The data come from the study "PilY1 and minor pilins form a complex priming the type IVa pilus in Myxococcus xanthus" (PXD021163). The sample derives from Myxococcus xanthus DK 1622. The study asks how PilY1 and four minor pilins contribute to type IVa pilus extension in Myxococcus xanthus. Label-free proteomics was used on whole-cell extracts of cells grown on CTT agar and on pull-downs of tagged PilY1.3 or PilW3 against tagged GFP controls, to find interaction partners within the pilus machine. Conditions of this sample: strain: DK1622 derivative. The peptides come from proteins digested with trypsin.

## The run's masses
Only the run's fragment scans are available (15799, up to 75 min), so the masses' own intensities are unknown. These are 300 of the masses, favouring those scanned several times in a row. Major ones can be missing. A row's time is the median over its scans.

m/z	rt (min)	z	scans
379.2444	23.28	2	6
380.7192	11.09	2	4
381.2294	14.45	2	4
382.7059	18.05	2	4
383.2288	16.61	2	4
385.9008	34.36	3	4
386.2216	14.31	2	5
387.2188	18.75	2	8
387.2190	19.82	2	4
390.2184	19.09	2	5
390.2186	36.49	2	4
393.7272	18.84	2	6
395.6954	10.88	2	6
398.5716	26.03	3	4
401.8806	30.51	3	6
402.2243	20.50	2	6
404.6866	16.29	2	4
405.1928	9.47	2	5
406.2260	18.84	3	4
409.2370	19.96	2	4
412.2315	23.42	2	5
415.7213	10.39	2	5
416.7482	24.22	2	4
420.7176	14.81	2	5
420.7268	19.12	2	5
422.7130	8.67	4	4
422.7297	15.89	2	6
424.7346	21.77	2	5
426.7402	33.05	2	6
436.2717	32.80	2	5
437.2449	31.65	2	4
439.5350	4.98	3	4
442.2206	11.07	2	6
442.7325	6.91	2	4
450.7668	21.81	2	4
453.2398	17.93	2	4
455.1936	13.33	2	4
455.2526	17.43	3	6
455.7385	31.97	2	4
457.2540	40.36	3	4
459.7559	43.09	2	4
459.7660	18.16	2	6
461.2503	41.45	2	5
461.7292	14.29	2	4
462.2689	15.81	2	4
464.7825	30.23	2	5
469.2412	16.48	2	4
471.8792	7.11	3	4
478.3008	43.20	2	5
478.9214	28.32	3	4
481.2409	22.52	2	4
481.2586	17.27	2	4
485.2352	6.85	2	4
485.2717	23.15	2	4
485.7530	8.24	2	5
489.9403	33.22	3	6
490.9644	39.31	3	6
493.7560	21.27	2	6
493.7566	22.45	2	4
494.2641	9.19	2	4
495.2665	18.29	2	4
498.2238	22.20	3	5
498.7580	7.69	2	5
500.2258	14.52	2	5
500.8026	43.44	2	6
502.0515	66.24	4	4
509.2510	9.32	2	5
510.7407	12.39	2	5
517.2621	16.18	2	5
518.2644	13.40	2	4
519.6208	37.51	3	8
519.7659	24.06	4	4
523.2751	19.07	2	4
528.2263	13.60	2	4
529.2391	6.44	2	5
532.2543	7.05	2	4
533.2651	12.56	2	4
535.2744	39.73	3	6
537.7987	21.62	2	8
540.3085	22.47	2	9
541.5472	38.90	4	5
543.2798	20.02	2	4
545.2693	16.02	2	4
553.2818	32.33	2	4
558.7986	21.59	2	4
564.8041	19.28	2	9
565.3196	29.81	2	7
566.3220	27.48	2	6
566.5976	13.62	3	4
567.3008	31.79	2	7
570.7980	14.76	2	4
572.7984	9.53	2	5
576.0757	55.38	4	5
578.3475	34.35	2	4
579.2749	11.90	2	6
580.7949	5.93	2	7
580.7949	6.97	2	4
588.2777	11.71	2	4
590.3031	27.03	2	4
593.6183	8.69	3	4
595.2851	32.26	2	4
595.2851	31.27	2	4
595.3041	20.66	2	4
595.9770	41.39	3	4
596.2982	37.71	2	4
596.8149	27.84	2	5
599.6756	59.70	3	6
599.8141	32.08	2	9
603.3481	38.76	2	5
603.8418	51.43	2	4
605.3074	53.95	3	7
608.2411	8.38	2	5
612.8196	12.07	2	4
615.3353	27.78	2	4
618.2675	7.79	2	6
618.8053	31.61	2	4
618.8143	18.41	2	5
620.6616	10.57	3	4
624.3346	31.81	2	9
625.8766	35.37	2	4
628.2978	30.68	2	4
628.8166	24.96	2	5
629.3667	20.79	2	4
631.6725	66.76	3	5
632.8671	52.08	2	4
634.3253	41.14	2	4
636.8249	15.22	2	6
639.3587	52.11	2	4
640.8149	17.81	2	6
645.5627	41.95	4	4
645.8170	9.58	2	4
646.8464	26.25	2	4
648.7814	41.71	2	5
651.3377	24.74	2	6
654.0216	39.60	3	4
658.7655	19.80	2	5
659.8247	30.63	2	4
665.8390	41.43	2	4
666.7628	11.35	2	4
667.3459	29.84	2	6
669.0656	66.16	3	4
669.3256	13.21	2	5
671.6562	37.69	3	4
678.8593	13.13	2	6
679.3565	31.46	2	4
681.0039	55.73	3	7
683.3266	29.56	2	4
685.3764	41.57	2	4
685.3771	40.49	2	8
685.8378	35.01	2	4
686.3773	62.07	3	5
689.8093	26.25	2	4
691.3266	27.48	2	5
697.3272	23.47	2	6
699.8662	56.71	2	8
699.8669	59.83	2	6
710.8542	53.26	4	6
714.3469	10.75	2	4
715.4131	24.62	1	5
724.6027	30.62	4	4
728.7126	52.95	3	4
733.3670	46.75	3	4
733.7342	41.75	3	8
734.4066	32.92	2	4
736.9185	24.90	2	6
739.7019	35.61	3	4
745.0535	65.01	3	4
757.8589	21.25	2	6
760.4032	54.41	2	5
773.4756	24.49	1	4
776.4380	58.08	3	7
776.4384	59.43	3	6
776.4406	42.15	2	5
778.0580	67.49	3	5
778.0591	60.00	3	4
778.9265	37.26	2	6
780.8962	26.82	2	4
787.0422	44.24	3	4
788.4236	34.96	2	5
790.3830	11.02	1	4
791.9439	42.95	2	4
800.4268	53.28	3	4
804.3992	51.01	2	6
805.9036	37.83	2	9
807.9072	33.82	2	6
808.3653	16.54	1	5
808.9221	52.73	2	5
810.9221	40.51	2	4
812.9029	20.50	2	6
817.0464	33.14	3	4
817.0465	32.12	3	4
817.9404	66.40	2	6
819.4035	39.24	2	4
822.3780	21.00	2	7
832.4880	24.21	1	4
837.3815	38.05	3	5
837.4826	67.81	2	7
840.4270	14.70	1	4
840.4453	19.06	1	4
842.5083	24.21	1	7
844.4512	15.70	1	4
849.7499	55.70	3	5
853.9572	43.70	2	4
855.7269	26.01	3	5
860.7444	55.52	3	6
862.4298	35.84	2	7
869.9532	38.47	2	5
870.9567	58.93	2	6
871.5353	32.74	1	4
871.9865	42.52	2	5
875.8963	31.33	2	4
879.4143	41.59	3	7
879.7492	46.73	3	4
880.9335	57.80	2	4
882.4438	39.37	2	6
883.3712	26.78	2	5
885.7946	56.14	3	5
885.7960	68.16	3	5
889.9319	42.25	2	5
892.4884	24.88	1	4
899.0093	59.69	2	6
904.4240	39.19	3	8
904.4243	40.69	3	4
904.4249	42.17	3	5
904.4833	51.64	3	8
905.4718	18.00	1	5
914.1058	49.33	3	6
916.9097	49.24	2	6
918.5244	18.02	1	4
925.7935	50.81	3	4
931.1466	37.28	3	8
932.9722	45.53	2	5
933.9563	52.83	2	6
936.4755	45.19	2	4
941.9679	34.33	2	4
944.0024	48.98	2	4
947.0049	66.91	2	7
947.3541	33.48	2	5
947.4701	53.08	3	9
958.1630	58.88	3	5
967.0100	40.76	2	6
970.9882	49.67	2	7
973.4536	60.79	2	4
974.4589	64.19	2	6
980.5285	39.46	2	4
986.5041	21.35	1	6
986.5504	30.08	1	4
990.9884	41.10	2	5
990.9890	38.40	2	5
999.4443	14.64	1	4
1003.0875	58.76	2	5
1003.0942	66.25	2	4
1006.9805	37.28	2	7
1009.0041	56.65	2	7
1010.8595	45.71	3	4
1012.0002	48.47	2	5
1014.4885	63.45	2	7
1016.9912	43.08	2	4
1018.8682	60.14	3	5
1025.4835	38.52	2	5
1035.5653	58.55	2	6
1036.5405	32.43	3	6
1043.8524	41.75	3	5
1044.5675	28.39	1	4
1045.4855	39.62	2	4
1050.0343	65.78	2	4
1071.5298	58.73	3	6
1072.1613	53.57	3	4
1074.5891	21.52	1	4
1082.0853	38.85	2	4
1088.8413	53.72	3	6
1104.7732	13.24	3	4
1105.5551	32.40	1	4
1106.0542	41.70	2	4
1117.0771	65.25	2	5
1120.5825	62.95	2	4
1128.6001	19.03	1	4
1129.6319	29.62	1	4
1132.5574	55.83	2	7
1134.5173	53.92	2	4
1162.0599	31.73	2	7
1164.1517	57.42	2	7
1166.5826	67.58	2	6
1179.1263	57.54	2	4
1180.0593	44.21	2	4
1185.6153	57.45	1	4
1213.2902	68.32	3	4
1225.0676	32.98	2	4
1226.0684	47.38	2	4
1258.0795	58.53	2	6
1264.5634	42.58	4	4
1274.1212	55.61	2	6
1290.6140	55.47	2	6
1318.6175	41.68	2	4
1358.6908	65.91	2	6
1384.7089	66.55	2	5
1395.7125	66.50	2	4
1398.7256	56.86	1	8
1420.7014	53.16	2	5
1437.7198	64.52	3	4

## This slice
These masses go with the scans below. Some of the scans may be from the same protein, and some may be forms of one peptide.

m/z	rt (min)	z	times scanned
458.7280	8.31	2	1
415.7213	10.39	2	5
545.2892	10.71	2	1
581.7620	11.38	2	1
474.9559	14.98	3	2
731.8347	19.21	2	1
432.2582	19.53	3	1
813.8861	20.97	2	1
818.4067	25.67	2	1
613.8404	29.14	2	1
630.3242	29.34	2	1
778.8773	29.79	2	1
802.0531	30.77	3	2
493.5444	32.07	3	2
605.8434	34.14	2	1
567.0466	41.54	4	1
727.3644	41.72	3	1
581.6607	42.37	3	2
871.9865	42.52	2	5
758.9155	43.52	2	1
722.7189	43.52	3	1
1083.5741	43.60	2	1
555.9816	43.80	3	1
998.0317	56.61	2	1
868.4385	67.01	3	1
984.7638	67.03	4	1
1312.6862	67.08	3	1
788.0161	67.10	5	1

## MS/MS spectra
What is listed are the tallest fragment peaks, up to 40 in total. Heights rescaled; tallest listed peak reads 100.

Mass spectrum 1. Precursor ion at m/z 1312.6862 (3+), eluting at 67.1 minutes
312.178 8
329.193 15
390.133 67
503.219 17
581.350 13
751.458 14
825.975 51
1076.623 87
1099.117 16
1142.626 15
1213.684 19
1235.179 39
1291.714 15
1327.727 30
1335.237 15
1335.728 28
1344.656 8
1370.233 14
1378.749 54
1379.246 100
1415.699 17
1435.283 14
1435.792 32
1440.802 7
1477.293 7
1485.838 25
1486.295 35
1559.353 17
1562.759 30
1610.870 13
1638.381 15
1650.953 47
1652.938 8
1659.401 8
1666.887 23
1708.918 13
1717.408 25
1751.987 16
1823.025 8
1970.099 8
Assignment: MEELTGGTFTISSLGQSGGLFATPIINHPEVGILGVHR
Confidence: very high
Explained peaks:
* 312.178 = y2
* 390.133 = b3
* 503.219 = b4
* 581.350 = y5
* 751.458 = y7
* 825.975 = y15^2
* 1076.623 = y10
* 1099.117 = y21^2
* 1142.626 = y22^2
* 1213.684 = y11
* 1235.179 = y24^2
* 1291.714 = y25^2
* 1327.727 = y12
* 1335.237 = y26^2
* 1335.728 = y26^2+i
* 1370.233 = y27-NH3^2
* 1378.749 = y27^2
* 1379.246 = y27^2+i
* 1435.283 = y28^2
* 1435.792 = y28^2+i
* 1440.802 = y13
* 1477.293 = y29-NH3^2
* 1559.353 = y30^2
* 1638.381 = y32^2
* 1650.953 = y15
* 1666.887 = y33^2
* 1708.918 = y34-NH3^2
* 1717.408 = y34^2
* 1751.987 = y16
* 1823.025 = y17
* 1970.099 = y18

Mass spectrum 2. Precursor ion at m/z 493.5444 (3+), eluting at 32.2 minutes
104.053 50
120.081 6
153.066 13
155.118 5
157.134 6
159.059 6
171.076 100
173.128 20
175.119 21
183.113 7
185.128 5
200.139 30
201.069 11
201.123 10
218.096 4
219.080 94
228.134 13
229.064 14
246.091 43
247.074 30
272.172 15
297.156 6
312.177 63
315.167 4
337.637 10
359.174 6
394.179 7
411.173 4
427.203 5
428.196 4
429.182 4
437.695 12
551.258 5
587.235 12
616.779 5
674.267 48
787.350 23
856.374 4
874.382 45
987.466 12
Assignment: DMMNLSLSC(+57.02)DHR
Confidence: very high
Explained peaks:
* 104.053 = immonium M
* 173.128 = LS-CO internal
* 175.119 = y1
* 183.113 = LS-H2O internal
* 200.139 = NL-CO internal
* 201.123 = LS internal
* 218.096 = MN-CO internal
* 219.080 = a2
* 228.134 = NL internal
* 229.064 = b2-H2O
* 246.091 = MN internal
* 247.074 = b2
* 297.156 = NLS-H2O internal
* 312.177 = y2
* 315.167 = NLS internal
* 337.637 = y5^2
* 359.174 = MNL internal
* 394.179 = y6^2
* 427.203 = y3
* 429.182 = y7-NH3^2
* 437.695 = y7^2
* 551.258 = y9^2
* 587.235 = y4
* 616.779 = y10^2
* 674.267 = y5
* 787.350 = y6
* 856.374 = y7-H2O
* 874.382 = y7
* 987.466 = y8

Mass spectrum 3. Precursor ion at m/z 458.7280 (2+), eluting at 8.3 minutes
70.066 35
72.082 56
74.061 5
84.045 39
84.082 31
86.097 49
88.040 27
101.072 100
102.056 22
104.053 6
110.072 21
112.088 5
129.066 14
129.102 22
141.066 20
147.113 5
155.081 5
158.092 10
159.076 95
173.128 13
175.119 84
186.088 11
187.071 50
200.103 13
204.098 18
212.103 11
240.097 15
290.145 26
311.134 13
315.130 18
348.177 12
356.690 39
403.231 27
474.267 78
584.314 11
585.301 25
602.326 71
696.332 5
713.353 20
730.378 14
Assignment: DAQQALDR
Confidence: very high
Explained peaks:
* 84.045 = immonium Q-NH3
* 86.097 = immonium L/I
* 88.040 = a1
* 101.072 = immonium Q
* 112.088 = immonium R-NH3
* 158.092 = y1-NH3
* 159.076 = a2
* 175.119 = y1
* 187.071 = b2
* 200.103 = AQ internal
* 290.145 = y2
* 315.130 = b3
* 356.690 = y6-H2O^2
* 403.231 = y3
* 474.267 = y4
* 584.314 = y5-H2O
* 585.301 = y5-NH3
* 602.326 = y5
* 713.353 = y6-NH3
* 730.378 = y6

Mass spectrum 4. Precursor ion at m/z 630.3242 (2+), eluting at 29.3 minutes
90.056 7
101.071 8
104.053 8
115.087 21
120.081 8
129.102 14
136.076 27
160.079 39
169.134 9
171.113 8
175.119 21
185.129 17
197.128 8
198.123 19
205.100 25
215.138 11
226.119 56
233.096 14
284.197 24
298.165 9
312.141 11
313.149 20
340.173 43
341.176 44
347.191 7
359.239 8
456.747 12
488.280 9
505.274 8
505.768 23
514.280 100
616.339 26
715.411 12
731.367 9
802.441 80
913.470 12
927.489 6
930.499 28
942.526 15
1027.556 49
Assignment: MTPQSVQEALR
Confidence: very high
Explained peaks:
* 101.071 = immonium Q
* 104.053 = immonium M
* 175.119 = y1
* 185.129 = AL internal
* 198.123 = PQ-CO internal
* 205.100 = a2
* 226.119 = PQ internal
* 233.096 = b2
* 312.141 = b3-H2O
* 313.149 = PQS internal
* 359.239 = y3
* 456.747 = y8-H2O^2
* 488.280 = y4
* 505.274 = y9-H2O^2
* 505.768 = y9-NH3^2
* 514.280 = y9^2
* 616.339 = y5
* 715.411 = y6
* 802.441 = y7
* 913.470 = y8-NH3
* 930.499 = y8
* 1027.556 = y9

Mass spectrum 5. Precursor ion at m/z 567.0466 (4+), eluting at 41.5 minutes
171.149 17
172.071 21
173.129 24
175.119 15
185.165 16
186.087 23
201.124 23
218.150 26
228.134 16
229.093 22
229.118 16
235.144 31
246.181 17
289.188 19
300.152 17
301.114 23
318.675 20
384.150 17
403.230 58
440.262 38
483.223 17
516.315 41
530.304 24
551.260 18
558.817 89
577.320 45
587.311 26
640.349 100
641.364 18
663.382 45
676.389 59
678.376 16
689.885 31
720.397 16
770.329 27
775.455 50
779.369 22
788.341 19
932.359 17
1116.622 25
Assignment: DGQTVESAVVYGGNLVVHGHVK
Confidence: very high
Explained peaks:
* 172.071 = GN internal
* 173.129 = TV-CO internal
* 186.087 = GQ internal
* 201.124 = TV internal
* 228.134 = NL internal
* 229.093 = GGN internal
* 229.118 = VE internal
* 246.181 = y2
* 301.114 = b3
* 384.150 = b4-H2O
* 440.262 = y4
* 483.223 = b5-H2O
* 530.304 = y10^2
* 558.817 = y11^2
* 577.320 = y5
* 640.349 = y12^2
* 676.389 = y6
* 689.885 = y13^2
* 770.329 = b8-H2O
* 775.455 = y7
* 788.341 = b8
* 1116.622 = y11

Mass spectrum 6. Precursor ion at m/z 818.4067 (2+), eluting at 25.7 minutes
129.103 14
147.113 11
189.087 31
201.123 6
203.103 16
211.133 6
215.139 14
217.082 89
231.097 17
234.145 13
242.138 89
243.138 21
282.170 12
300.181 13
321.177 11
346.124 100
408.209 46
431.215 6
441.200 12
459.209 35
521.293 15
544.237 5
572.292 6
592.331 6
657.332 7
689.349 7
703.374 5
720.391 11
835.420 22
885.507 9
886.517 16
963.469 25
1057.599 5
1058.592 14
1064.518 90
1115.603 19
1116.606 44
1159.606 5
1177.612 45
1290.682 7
Assignment: SEELLTQDQAISSSK
Confidence: very high
Explained peaks:
* 129.103 = y1-H2O
* 147.113 = y1
* 189.087 = a2
* 201.123 = IS internal
* 215.139 = LT internal
* 217.082 = b2
* 234.145 = y2
* 321.177 = y3
* 346.124 = b3
* 408.209 = y4
* 431.215 = a4
* 441.200 = b4-H2O
* 459.209 = b4
* 521.293 = y5
* 572.292 = b5
* 592.331 = y6
* 720.391 = y7
* 835.420 = y8
* 963.469 = y9
* 1064.518 = y10
* 1159.606 = y11-H2O
* 1177.612 = y11
* 1290.682 = y12

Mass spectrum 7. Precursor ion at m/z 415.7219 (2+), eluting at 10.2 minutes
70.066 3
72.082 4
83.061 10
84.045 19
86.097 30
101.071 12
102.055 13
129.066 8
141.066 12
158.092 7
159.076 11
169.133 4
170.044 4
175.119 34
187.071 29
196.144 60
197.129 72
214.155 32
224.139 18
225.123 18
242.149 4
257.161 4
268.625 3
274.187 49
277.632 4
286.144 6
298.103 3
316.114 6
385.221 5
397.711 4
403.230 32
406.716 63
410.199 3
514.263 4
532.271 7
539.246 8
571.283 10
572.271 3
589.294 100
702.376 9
Assignment: QLGEEVR
Confidence: very high
Explained peaks:
* 72.082 = immonium V
* 84.045 = immonium E-H2O
* 86.097 = immonium L/I
* 101.071 = a1
* 102.055 = immonium E
* 158.092 = y1-NH3
* 159.076 = GE-CO internal
* 175.119 = y1
* 187.071 = GE internal
* 214.155 = a2
* 224.139 = b2-H2O
* 225.123 = b2-NH3
* 242.149 = b2
* 257.161 = y2-NH3
* 274.187 = y2
* 286.144 = y5-H2O^2
* 298.103 = GEE-H2O internal
* 316.114 = GEE internal
* 385.221 = y3-H2O
* 403.230 = y3
* 406.716 = precursor-H2O^2
* 410.199 = b4-H2O
* 514.263 = y4-H2O
* 532.271 = y4
* 539.246 = b5-H2O
* 571.283 = y5-H2O
* 572.271 = y5-NH3
* 589.294 = y5
* 702.376 = y6

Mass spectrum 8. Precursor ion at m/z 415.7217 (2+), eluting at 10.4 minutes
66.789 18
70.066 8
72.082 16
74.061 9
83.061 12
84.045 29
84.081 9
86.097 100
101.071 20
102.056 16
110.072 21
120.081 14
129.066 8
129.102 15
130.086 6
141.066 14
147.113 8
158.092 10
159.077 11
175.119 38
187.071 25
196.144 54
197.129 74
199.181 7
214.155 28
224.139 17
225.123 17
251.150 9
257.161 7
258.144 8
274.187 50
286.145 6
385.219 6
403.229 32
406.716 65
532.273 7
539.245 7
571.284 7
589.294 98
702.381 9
Same precursor as scan 7 and at about the same time. Recurring here: that scan's y1, y2, y3, y4, y5 and y6.
Assignment: QLGEEVR
Confidence: high
Explained peaks:
* 72.082 = immonium V
* 84.045 = immonium E-H2O
* 86.097 = immonium L/I
* 101.071 = a1
* 102.056 = immonium E
* 158.092 = y1-NH3
* 159.077 = GE-CO internal
* 175.119 = y1
* 187.071 = GE internal
* 214.155 = a2
* 224.139 = b2-H2O
* 225.123 = b2-NH3
* 257.161 = y2-NH3
* 274.187 = y2
* 286.145 = y5-H2O^2
* 385.219 = y3-H2O
* 403.229 = y3
* 406.716 = precursor-H2O^2
* 532.273 = y4
* 539.245 = b5-H2O
* 571.284 = y5-H2O
* 589.294 = y5
* 702.381 = y6

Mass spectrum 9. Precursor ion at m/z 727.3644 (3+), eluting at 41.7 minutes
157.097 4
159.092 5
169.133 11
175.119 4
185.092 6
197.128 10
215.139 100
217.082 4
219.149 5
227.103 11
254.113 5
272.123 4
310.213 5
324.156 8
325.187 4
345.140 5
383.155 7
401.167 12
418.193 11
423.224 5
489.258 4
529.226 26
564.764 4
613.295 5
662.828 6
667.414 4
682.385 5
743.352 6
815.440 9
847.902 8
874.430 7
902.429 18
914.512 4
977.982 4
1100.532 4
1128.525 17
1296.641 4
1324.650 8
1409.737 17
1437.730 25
Assignment: FGQRPQGMPEPVIPSSEQPV
Confidence: high
Explained peaks:
* 157.097 = PS-CO internal
* 185.092 = PS internal
* 197.128 = y2-H2O
* 215.139 = y2
* 217.082 = SE internal
* 227.103 = PE internal
* 254.113 = PSS-H2O internal
* 272.123 = PSS internal
* 310.213 = PVI internal
* 324.156 = PEP internal
* 325.187 = y3-H2O
* 345.140 = SEQ internal
* 401.167 = PSSE internal
* 423.224 = PEPV internal
* 489.258 = b4
* 529.226 = PSSEQ internal
* 564.764 = b10^2
* 613.295 = b11^2
* 662.828 = b12^2
* 743.352 = y7
* 874.430 = a8
* 902.429 = b8
* 1100.532 = a10
* 1128.525 = b10
* 1324.650 = b12
* 1409.737 = a13
* 1437.730 = b13

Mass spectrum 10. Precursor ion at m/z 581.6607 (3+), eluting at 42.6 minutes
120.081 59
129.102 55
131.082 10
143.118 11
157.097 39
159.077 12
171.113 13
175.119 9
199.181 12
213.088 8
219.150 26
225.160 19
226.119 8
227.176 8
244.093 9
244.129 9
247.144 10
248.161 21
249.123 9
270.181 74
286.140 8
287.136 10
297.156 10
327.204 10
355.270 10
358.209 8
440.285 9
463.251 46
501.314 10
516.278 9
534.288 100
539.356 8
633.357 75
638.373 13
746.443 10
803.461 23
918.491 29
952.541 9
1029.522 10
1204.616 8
Assignment: GVLLGVSAQDGLVASQTK
Confidence: very high
Explained peaks:
* 129.102 = a2
* 131.082 = SA-CO internal
* 143.118 = LG-CO internal
* 157.097 = b2
* 159.077 = SA internal
* 171.113 = LG internal
* 199.181 = LL-CO internal
* 226.119 = GVS-H2O internal
* 227.176 = LL internal
* 244.093 = QD internal
* 244.129 = GVS internal
* 248.161 = y2
* 270.181 = b3
* 286.140 = DGL internal
* 287.136 = SAQ internal
* 358.209 = y3-H2O
* 440.285 = b5
* 463.251 = y4
* 516.278 = y5-H2O
* 534.288 = y5
* 539.356 = b6
* 633.357 = y6
* 746.443 = y7
* 803.461 = y8
* 918.491 = y9
* 1029.522 = y10-NH3
* 1204.616 = y12

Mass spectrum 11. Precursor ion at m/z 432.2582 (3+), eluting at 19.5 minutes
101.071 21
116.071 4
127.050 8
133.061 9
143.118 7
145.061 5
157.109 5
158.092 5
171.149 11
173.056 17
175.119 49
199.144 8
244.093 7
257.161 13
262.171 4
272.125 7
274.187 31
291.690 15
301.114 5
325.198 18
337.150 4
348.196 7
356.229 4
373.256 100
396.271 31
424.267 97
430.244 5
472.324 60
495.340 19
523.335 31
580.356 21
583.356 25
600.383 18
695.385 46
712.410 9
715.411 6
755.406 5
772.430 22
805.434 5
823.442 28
Assignment: RPAVVGDQVVVR
Confidence: very high
Explained peaks:
* 101.071 = immonium Q
* 145.061 = GD-CO internal
* 157.109 = y1-H2O
* 158.092 = y1-NH3
* 171.149 = VV-CO internal
* 173.056 = GD internal
* 175.119 = y1
* 199.144 = VV internal
* 244.093 = DQ internal
* 257.161 = y2-NH3
* 262.171 = b5^2
* 272.125 = VGD internal
* 274.187 = y2
* 301.114 = GDQ internal
* 325.198 = b3
* 348.196 = b7^2
* 356.229 = y3-NH3
* 373.256 = y3
* 396.271 = a4
* 424.267 = b4
* 472.324 = y4
* 495.340 = a5
* 523.335 = b5
* 580.356 = b6
* 583.356 = y5-NH3
* 600.383 = y5
* 695.385 = b7
* 715.411 = y6
* 755.406 = y7-NH3
* 772.430 = y7
* 805.434 = b8-H2O
* 823.442 = b8

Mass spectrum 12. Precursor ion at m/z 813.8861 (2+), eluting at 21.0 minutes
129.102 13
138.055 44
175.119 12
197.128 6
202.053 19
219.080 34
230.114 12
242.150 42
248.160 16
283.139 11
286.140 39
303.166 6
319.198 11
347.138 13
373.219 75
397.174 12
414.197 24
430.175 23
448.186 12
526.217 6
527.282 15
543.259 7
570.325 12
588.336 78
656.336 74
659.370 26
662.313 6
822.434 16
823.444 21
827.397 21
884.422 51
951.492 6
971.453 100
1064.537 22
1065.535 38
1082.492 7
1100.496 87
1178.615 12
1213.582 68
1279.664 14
Assignment: GDLQLESGGNPGEPTR
Confidence: very high
Explained peaks:
* 175.119 = y1
* 242.150 = LQ internal
* 286.140 = b3
* 373.219 = y3
* 397.174 = b4-NH3
* 414.197 = b4
* 527.282 = b5
* 662.313 = y13-H2O^2
* 827.397 = y8
* 884.422 = y9
* 1082.492 = y11-H2O
* 1100.496 = y11
* 1213.582 = y12
Looks chimeric with: AM(+15.99)QTINQYAPATATK, charge 2, m/z 812.90; its peaks: b2 219.080, y2 248.160, y3 319.198, b3 347.138, b4 448.186, y6 588.336, y7 659.370, y8 822.434, y10 1064.537

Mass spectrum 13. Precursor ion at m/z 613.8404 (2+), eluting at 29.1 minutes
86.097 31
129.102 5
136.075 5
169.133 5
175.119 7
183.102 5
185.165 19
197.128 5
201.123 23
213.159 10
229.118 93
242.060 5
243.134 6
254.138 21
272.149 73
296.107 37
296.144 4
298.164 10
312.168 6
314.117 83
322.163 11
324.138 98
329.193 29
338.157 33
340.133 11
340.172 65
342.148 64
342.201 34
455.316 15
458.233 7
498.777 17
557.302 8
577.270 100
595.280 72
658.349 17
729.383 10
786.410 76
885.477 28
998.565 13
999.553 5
Assignment: VELVGATVEPGR
Confidence: very high
Explained peaks:
* 86.097 = immonium L/I
* 175.119 = y1
* 201.123 = a2
* 229.118 = b2
* 312.168 = y3-NH3
* 329.193 = y3
* 342.201 = b3
* 458.233 = y4
* 557.302 = y5
* 658.349 = y6
* 729.383 = y7
* 786.410 = y8
* 885.477 = y9
* 998.565 = y10

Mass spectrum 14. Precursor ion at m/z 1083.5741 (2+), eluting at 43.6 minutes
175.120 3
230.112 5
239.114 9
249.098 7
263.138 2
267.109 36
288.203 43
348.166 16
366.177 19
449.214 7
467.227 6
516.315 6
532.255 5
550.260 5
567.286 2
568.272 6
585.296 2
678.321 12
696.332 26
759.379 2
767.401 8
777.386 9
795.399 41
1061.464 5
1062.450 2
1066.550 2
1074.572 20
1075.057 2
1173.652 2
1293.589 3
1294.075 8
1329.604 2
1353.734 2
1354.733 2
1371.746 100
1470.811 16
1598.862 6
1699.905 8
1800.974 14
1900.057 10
Assignment: HEVTTQVPTVGTATVELDLR
Confidence: very high
Explained peaks:
* 175.120 = y1
* 230.112 = TQ internal
* 239.114 = a2
* 249.098 = b2-H2O
* 267.109 = b2
* 288.203 = y2
* 348.166 = b3-H2O
* 366.177 = b3
* 449.214 = b4-H2O
* 467.227 = b4
* 516.315 = y4
* 550.260 = b5-H2O
* 568.272 = b5
* 678.321 = b6-H2O
* 696.332 = b6
* 767.401 = a7
* 777.386 = b7-H2O
* 795.399 = b7
* 1074.572 = y10
* 1075.057 = precursor-NH3^2
* 1173.652 = y11
* 1353.734 = y13-H2O
* 1354.733 = y13-NH3
* 1371.746 = y13
* 1470.811 = y14
* 1598.862 = y15
* 1699.905 = y16
* 1800.974 = y17
* 1900.057 = y18

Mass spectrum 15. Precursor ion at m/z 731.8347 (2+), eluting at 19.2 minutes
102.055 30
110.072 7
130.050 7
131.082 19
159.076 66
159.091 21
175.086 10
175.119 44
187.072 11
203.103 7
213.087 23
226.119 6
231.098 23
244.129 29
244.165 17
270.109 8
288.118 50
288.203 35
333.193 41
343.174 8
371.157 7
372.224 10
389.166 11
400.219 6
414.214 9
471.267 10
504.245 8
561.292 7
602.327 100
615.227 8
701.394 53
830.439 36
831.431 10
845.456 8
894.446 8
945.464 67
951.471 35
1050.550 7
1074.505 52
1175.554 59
Assignment: TGETEDEVGQELR
Confidence: very high
Explained peaks:
* 102.055 = immonium E
* 131.082 = a2
* 159.076 = b2
* 175.119 = y1
* 187.072 = GE internal
* 203.103 = ET-CO internal
* 213.087 = ET-H2O internal
* 231.098 = ET internal
* 270.109 = b3-H2O
* 288.118 = b3
* 288.203 = y2
* 371.157 = b4-H2O
* 389.166 = b4
* 400.219 = y3-NH3
* 602.327 = y5
* 615.227 = b6-H2O
* 701.394 = y6
* 830.439 = y7
* 945.464 = y8
* 1074.505 = y9
* 1175.554 = y10
Looks chimeric with: VGWAVGAHNTPQAR, charge 2, m/z 732.38; its peaks: b3 343.174, b4 414.214, y4 471.267, y9 951.471, y10 1050.550

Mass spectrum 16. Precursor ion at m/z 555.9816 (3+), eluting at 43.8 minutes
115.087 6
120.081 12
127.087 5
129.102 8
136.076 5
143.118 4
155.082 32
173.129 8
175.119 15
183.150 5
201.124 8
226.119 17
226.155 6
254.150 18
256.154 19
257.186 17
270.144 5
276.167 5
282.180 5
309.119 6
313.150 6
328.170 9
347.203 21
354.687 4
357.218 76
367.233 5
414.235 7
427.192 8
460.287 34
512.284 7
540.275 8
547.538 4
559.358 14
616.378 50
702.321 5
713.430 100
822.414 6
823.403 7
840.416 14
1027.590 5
Assignment: LSVNPQSGGLPGVLATR
Confidence: high
Explained peaks:
* 127.087 = PG-CO internal
* 155.082 = PG internal
* 173.129 = a2
* 175.119 = y1
* 201.124 = b2
* 226.119 = PQ internal
* 254.150 = PGV internal
* 276.167 = y2
* 282.180 = b3-H2O
* 313.150 = PQS internal
* 347.203 = y3
* 357.218 = y7^2
* 367.233 = LPGV internal
* 414.235 = b4
* 427.192 = NPQS internal
* 460.287 = y4
* 540.275 = PQSGGL internal
* 559.358 = y5
* 616.378 = y6
* 713.430 = y7
* 822.414 = b9-H2O
* 823.403 = b9-NH3
* 840.416 = b9
* 1027.590 = y11

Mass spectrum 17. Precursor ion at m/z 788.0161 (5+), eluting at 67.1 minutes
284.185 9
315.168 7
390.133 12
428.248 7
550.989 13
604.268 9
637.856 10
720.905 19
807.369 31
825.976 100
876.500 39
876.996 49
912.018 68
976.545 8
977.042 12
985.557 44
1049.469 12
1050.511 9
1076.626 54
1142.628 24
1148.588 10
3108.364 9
Same neutral mass as scan 1, at another charge and at about the same time. The peaks in common include scan 1's b3, y10, y15^2 and y22^2.
Assignment: MEELTGGTFTISSLGQSGGLFATPIINHPEVGILGVHR
Confidence: high
Explained peaks:
* 284.185 = y8^3
* 315.168 = SGGL internal
* 390.133 = b3
* 550.989 = y15^3
* 604.268 = b5
* 720.905 = y13^2
* 825.976 = y15^2
* 876.500 = y16^2
* 876.996 = y16^2+i
* 912.018 = y17^2
* 976.545 = y18-H2O^2
* 977.042 = y18-NH3^2
* 985.557 = y18^2
* 1049.469 = b10-H2O
* 1076.626 = y10
* 1142.628 = y22^2

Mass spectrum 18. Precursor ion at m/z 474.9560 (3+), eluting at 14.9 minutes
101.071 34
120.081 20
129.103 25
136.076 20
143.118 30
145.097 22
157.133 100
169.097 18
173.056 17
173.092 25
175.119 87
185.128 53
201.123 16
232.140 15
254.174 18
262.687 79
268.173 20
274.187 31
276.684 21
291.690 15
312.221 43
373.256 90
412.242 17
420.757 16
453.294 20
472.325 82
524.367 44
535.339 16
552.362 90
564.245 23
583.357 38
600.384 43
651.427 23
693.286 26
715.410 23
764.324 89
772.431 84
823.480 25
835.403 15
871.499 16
Compared with scan 11, the neutral mass is about 128.09 Da heavier. Recurring here: scan 11's y1, y2, y3, y4, y5, y6 and y7. Moved by the same mass, divided by the ion's charge: scan 11's b3 to 453.294 (b4 here), b4 to 552.362 (b5 here), b5 to 651.427 (b6 here), b7 to 823.480 (b8 here), b7^2 to 412.242 (b8^2 here).
Assignment: KRPAVVGDQVVVR
Confidence: very high
Explained peaks:
* 101.071 = immonium Q
* 169.097 = PA internal
* 173.056 = GD internal
* 175.119 = y1
* 274.187 = y2
* 276.684 = b5^2
* 373.256 = y3
* 412.242 = b8^2
* 453.294 = b4
* 472.325 = y4
* 524.367 = a5
* 535.339 = b5-NH3
* 552.362 = b5
* 583.357 = y5-NH3
* 600.384 = y5
* 651.427 = b6
* 715.410 = y6
* 772.431 = y7
* 823.480 = b8
* 871.499 = y8

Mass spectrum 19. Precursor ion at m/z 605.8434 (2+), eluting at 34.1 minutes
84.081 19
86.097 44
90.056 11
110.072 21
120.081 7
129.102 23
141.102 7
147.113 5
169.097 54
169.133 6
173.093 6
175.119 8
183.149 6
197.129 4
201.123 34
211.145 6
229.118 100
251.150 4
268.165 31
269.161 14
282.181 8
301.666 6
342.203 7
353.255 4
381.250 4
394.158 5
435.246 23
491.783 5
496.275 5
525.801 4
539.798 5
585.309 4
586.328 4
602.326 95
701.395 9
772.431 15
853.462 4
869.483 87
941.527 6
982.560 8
Assignment: VELPAVPTTAGR
Confidence: very high
Explained peaks:
* 86.097 = immonium L/I
* 141.102 = PA-CO internal
* 169.097 = PA internal
* 169.133 = VP-CO internal
* 173.093 = TA internal
* 175.119 = y1
* 183.149 = LP-CO internal
* 197.129 = VP internal
* 201.123 = a2
* 211.145 = LP internal
* 229.118 = b2
* 268.165 = PAV internal
* 282.181 = LPA internal
* 301.666 = y6^2
* 342.203 = b3
* 381.250 = LPAV internal
* 435.246 = y9^2
* 491.783 = y10^2
* 602.326 = y6
* 701.395 = y7
* 772.431 = y8
* 869.483 = y9
* 982.560 = y10

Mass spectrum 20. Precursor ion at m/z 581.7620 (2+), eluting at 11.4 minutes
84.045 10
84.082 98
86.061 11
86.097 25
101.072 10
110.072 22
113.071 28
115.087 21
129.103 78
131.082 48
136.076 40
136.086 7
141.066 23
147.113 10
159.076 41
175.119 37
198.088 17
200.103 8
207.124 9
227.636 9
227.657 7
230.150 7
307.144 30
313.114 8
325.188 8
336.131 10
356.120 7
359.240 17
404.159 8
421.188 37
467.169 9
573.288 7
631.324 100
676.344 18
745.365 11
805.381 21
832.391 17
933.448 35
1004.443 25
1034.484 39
Assignment: GTGDSNPLNC(+57.02)K
Confidence: very high
Explained peaks:
* 84.082 = immonium K-NH3
* 86.097 = immonium L/I
* 129.103 = y1-H2O
* 131.082 = a2
* 141.066 = b2-H2O
* 147.113 = y1
* 159.076 = b2
* 198.088 = b3-H2O
* 307.144 = y2
* 313.114 = b4-H2O
* 325.188 = NPL internal
* 404.159 = y3-NH3
* 421.188 = y3
* 631.324 = y5
* 745.365 = y6
* 832.391 = y7
* 1004.443 = y9

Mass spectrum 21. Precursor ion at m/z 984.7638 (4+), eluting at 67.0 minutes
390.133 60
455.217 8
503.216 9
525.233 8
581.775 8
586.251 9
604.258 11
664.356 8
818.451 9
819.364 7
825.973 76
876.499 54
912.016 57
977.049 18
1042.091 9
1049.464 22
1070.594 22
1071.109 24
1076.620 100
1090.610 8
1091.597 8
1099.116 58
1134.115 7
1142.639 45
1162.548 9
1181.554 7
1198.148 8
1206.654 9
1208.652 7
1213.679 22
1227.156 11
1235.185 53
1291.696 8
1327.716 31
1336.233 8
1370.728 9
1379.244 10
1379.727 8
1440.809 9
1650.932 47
Same neutral mass as scan 1, in a different charge state and at about the same time. The peaks in common include scan 1's y12, y13, y15, y15^2, y21^2, y22^2, y24^2 and y25^2.
Assignment: MEELTGGTFTISSLGQSGGLFATPIINHPEVGILGVHR
Confidence: high
Explained peaks:
* 390.133 = b3
* 503.216 = b4
* 586.251 = b5-H2O
* 604.258 = b5
* 664.356 = y12^2
* 819.364 = b8
* 825.973 = y15^2
* 876.499 = y16^2
* 912.016 = y17^2
* 977.049 = y18-NH3^2
* 1042.091 = y19^2
* 1049.464 = b10-H2O
* 1070.594 = y20^2
* 1076.620 = y10
* 1090.610 = y21-NH3^2
* 1099.116 = y21^2
* 1134.115 = y22-NH3^2
* 1142.639 = y22^2
* 1162.548 = b11-H2O
* 1198.148 = y23-NH3^2
* 1206.654 = y23^2
* 1213.679 = y11
* 1235.185 = y24^2
* 1291.696 = y25^2
* 1327.716 = y12
* 1440.809 = y13
* 1650.932 = y15

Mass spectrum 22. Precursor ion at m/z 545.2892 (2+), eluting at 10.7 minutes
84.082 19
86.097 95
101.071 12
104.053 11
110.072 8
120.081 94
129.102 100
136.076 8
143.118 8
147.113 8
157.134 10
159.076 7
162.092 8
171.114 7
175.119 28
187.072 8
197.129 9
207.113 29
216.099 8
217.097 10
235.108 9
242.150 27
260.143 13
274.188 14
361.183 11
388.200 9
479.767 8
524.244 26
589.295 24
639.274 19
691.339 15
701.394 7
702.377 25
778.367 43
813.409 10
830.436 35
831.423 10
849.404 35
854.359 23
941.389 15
Against scan 7, this peptide measures about 259.13 Da heavier. The peaks in common include scan 7's y1, y2, y5 and y6.
Assignment: MKQLGEEVR
Confidence: very high
Explained peaks:
* 84.082 = immonium K-NH3
* 86.097 = immonium L/I
* 101.071 = immonium Q
* 104.053 = immonium M
* 175.119 = y1
* 260.143 = b2
* 274.188 = y2
* 388.200 = b3
* 479.767 = y8^2
* 589.295 = y5
* 702.377 = y6
* 813.409 = y7-NH3
* 830.436 = y7
Looks chimeric with: AGLASSNDVTR, charge 2, m/z 545.78; its peaks: b3 242.150, y6 691.339, y7 778.367, y8 849.404

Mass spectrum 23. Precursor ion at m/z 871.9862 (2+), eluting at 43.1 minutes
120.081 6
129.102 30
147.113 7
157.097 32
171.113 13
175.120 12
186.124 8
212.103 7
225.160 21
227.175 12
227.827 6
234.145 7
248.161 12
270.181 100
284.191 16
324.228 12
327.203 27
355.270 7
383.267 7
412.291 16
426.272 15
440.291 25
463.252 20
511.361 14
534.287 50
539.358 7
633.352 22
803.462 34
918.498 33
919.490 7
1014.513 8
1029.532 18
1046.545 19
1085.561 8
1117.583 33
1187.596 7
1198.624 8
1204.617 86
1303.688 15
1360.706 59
Same neutral mass as scan 10, in a different charge state and at about the same time. Shared peaks include that scan's b6, y2, y4, y5, y6, y8, y9 and y12.
Assignment: GVLLGVSAQDGLVASQTK
Confidence: very high
Explained peaks:
* 129.102 = a2
* 147.113 = y1
* 157.097 = b2
* 171.113 = LG internal
* 227.175 = LL internal
* 248.161 = y2
* 270.181 = b3
* 355.270 = a4
* 383.267 = b4
* 412.291 = a5
* 440.291 = b5
* 463.252 = y4
* 511.361 = a6
* 534.287 = y5
* 539.358 = b6
* 633.352 = y6
* 803.462 = y8
* 918.498 = y9
* 1029.532 = y10-NH3
* 1046.545 = y10
* 1117.583 = y11
* 1187.596 = y12-NH3
* 1204.617 = y12
* 1303.688 = y13
* 1360.706 = y14

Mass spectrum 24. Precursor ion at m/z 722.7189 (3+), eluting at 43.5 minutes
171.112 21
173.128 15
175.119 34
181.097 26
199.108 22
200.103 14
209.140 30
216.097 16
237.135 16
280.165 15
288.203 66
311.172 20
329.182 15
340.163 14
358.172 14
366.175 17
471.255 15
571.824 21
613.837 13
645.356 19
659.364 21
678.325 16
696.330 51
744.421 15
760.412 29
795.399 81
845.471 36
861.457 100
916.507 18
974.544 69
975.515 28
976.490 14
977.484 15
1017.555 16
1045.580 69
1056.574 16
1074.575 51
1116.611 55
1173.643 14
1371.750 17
Same neutral mass as scan 14, at another charge and at about the same time. Recurring here: that scan's b3, b6, b7, y1, y2, y10, y11 and y13.
Assignment: HEVTTQVPTVGTATVELDLR
Confidence: very high
Explained peaks:
* 171.112 = PT-CO internal
* 175.119 = y1
* 181.097 = PT-H2O internal
* 199.108 = PT internal
* 288.203 = y2
* 311.172 = TQV-H2O internal
* 329.182 = TQV internal
* 366.175 = b3
* 645.356 = y5
* 678.325 = b6-H2O
* 696.330 = b6
* 744.421 = y6
* 795.399 = b7
* 845.471 = y7
* 916.507 = y8
* 1017.555 = y9
* 1056.574 = y10-H2O
* 1074.575 = y10
* 1173.643 = y11
* 1371.750 = y13

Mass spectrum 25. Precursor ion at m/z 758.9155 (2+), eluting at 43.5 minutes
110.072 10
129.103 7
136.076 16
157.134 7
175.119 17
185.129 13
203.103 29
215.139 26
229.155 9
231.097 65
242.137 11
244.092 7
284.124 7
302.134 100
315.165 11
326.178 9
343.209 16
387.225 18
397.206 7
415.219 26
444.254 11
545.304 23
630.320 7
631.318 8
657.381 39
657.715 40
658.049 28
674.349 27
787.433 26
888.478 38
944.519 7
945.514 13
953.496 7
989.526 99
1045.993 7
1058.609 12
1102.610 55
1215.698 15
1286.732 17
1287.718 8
Assignment: TEALLTTLETTPAR
Confidence: very high
Explained peaks:
* 157.134 = AL-CO internal
* 175.119 = y1
* 185.129 = AL internal
* 203.103 = a2
* 215.139 = LT internal
* 231.097 = b2
* 284.124 = b3-H2O
* 302.134 = b3
* 343.209 = y3
* 387.225 = a4
* 397.206 = b4-H2O
* 415.219 = b4
* 444.254 = y4
* 545.304 = y5
* 674.349 = y6
* 787.433 = y7
* 888.478 = y8
* 989.526 = y9
* 1102.610 = y10
* 1215.698 = y11
* 1286.732 = y12

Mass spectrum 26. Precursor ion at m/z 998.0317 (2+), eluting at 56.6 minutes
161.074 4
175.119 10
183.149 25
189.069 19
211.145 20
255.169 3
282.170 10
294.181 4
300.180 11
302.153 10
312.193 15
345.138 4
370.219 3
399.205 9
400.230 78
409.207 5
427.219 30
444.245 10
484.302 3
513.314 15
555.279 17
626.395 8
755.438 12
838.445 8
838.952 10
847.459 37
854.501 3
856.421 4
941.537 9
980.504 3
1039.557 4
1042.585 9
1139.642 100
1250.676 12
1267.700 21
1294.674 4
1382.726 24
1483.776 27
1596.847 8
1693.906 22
Assignment: GMLPLTDQPTSVELLPGAR
Confidence: very high
Explained peaks:
* 161.074 = a2
* 175.119 = y1
* 183.149 = LP-CO internal
* 189.069 = b2
* 211.145 = LP internal
* 294.181 = PLT-H2O internal
* 302.153 = b3
* 312.193 = PLT internal
* 345.138 = TDQ internal
* 399.205 = b4
* 400.230 = y4
* 427.219 = PLTD internal
* 513.314 = y5
* 555.279 = PLTDQ internal
* 626.395 = y6
* 755.438 = y7
* 838.445 = y16-H2O^2
* 838.952 = y16-NH3^2
* 847.459 = y16^2
* 854.501 = y8
* 856.421 = b8
* 941.537 = y9
* 1042.585 = y10
* 1139.642 = y11
* 1250.676 = y12-NH3
* 1267.700 = y12
* 1382.726 = y13
* 1483.776 = y14
* 1596.847 = y15
* 1693.906 = y16

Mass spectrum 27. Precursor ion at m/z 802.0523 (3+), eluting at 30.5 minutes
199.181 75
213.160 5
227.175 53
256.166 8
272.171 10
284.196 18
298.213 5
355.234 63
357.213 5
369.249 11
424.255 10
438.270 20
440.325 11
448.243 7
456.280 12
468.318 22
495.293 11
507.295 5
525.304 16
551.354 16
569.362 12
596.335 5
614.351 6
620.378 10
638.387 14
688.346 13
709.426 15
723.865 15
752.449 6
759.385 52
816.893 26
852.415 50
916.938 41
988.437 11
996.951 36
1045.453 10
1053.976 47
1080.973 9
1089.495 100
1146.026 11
Assignment: LLANC(+57.02)EADAAC(+57.02)TQAYPNLRPR
Confidence: very high
Explained peaks:
* 199.181 = a2
* 227.175 = b2
* 272.171 = y2
* 298.213 = b3
* 688.346 = y11^2
* 723.865 = y12^2
* 752.449 = y6
* 759.385 = y13^2
* 816.893 = y14^2
* 852.415 = y15^2
* 916.938 = y16^2
* 988.437 = y17-NH3^2
* 996.951 = y17^2
* 1045.453 = y18-NH3^2
* 1053.976 = y18^2
* 1080.973 = y19-NH3^2
* 1089.495 = y19^2
* 1146.026 = y20^2

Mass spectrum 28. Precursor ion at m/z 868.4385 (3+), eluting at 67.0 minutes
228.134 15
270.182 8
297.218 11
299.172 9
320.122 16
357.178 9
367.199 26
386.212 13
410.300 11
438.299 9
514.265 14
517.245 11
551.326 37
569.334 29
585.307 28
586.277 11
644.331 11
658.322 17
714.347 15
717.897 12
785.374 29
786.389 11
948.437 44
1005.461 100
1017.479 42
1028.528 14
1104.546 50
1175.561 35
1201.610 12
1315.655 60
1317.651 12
Assignment: VHLGYQFGDIAGGLAVGYAEAFGYK
Confidence: very high
Explained peaks:
* 228.134 = GGL internal
* 299.172 = IAGG internal
* 320.122 = FGD internal
* 357.178 = GDIA internal
* 367.199 = y3
* 514.265 = y4
* 585.307 = y5
* 658.322 = b13^2
* 714.347 = y6
* 785.374 = y7
* 948.437 = y8
* 1005.461 = y9
* 1017.479 = b9
* 1104.546 = y10
* 1175.561 = y11
* 1201.610 = b11
* 1315.655 = b13

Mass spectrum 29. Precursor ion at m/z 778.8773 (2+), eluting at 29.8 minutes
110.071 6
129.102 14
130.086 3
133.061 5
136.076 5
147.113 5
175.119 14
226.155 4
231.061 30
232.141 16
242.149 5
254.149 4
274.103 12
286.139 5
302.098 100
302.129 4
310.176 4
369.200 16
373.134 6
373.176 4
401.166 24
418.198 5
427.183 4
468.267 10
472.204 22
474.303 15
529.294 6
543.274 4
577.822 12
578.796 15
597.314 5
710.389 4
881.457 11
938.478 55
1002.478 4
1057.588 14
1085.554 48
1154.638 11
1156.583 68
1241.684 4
Assignment: DDAVAFGGNLEVHGR
Confidence: very high
Explained peaks:
* 110.071 = immonium H
* 175.119 = y1
* 231.061 = b2
* 232.141 = y2
* 242.149 = AVA internal
* 274.103 = a3
* 286.139 = DAV internal
* 302.098 = b3
* 369.200 = y3
* 401.166 = b4
* 468.267 = y4
* 472.204 = b5
* 543.274 = y10^2
* 578.796 = y11^2
* 597.314 = y5
* 710.389 = y6
* 881.457 = y8
* 938.478 = y9
* 1085.554 = y10
* 1156.583 = y11

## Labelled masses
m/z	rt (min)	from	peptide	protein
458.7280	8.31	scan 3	DAQQALDR	Hydrolase, alpha/beta fold family (Q1CXC8)
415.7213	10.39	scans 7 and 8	QLGEEVR	DUF8173 domain-containing protein (Q1D5D2)
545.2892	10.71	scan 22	MKQLGEEVR	DUF8173 domain-containing protein (Q1D5D2)
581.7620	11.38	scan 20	GTGDSNPLNC(+57.02)K	Hydrolase, alpha/beta fold family (Q1CXC8)
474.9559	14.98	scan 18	KRPAVVGDQVVVR	Dihydrolipoamide acetyltransferase component of pyruvate dehydrogenase complex (Q1D4N1)
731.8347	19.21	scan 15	TGETEDEVGQELR	OmpA domain protein (Q1D313)
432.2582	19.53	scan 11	RPAVVGDQVVVR	Dihydrolipoamide acetyltransferase component of pyruvate dehydrogenase complex (Q1D4N1)
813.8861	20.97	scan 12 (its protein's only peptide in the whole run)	GDLQLESGGNPGEPTR	Lipoprotein (Q1DCM3) (rests on one peptide)
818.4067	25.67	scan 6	SEELLTQDQAISSSK	Peptidase, M16 (Pitrilysin) family (Q1DAK3)
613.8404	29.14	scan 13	VELVGATVEPGR	Lipoprotein (Q1D0F2)
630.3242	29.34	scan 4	MTPQSVQEALR	Peptidase, M16 (Pitrilysin) family (Q1DAK3)
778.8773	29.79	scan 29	DDAVAFGGNLEVHGR	DUF8173 domain-containing protein (Q1D5D2)
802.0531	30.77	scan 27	LLANC(+57.02)EADAAC(+57.02)TQAYPNLRPR	Hydrolase, alpha/beta fold family (Q1CXC8)
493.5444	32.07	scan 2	DMMNLSLSC(+57.02)DHR	Dihydrolipoamide acetyltransferase component of pyruvate dehydrogenase complex (Q1D4N1)
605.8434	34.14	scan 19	VELPAVPTTAGR	Peptidase, M16 (Pitrilysin) family (Q1DAK3)
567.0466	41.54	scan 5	DGQTVESAVVYGGNLVVHGHVK	DUF8173 domain-containing protein (Q1D5D2)
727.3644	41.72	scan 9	FGQRPQGMPEPVIPSSEQPV	DUF8173 domain-containing protein (Q1D5D2)
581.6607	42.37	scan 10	GVLLGVSAQDGLVASQTK	Lipoprotein (Q1D450)
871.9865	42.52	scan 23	GVLLGVSAQDGLVASQTK	Lipoprotein (Q1D450)
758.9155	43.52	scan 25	TEALLTTLETTPAR	Hydrolase, alpha/beta fold family (Q1CXC8)
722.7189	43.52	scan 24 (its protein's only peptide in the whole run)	HEVTTQVPTVGTATVELDLR	Lipoprotein (Q1D5I7) (rests on one peptide)
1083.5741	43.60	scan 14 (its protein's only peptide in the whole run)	HEVTTQVPTVGTATVELDLR	Lipoprotein (Q1D5I7) (rests on one peptide)
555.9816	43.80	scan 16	LSVNPQSGGLPGVLATR	oar
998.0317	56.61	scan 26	GMLPLTDQPTSVELLPGAR	OmpA domain protein (Q1D313)
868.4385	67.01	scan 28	VHLGYQFGDIAGGLAVGYAEAFGYK	Lipoprotein (Q1D450)
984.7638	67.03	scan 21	MEELTGGTFTISSLGQSGGLFATPIINHPEVGILGVHR	Dihydrolipoamide acetyltransferase component of pyruvate dehydrogenase complex (Q1D4N1)
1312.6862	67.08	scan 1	MEELTGGTFTISSLGQSGGLFATPIINHPEVGILGVHR	Dihydrolipoamide acetyltransferase component of pyruvate dehydrogenase complex (Q1D4N1)
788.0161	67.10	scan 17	MEELTGGTFTISSLGQSGGLFATPIINHPEVGILGVHR	Dihydrolipoamide acetyltransferase component of pyruvate dehydrogenase complex (Q1D4N1)

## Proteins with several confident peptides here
- Scans 1, 2, 11, 17, 18 and 21: 4 peptides of Dihydrolipoamide acetyltransferase component of pyruvate dehydrogenase complex (MXAN_4217, Q1D4N1). These scans cover residues 323-360 and 363-387 of its 416 residues.
- Scans 3, 20, 25 and 27: 4 peptides of Hydrolase, alpha/beta fold family (MXAN_6828, Q1CXC8). These scans cover residues 137-147 and 248-290 of its 505 residues.
- Scans 4, 6 and 19: 3 peptides of Peptidase, M16 (Pitrilysin) family (MXAN_2091, Q1DAK3). These scans cover residues 273-284, 456-466 and 505-519 of its 538 residues.
- Scans 5, 7, 8, 9, 22 and 29: 5 peptides of DUF8173 domain-containing protein (MXAN_3961, Q1D5D2). These scans cover residues 217-253, 361-369 and 479-498 of its 498 residues.
- Scans 10, 23 and 28: 2 peptides of Lipoprotein (MXAN_4400, Q1D450). These scans cover residues 41-58 and 156-180 of its 201 residues.
- Scans 15 and 26: 2 peptides of OmpA domain protein (MXAN_4799, Q1D313). These scans cover residues 220-232 and 252-270 of its 615 residues.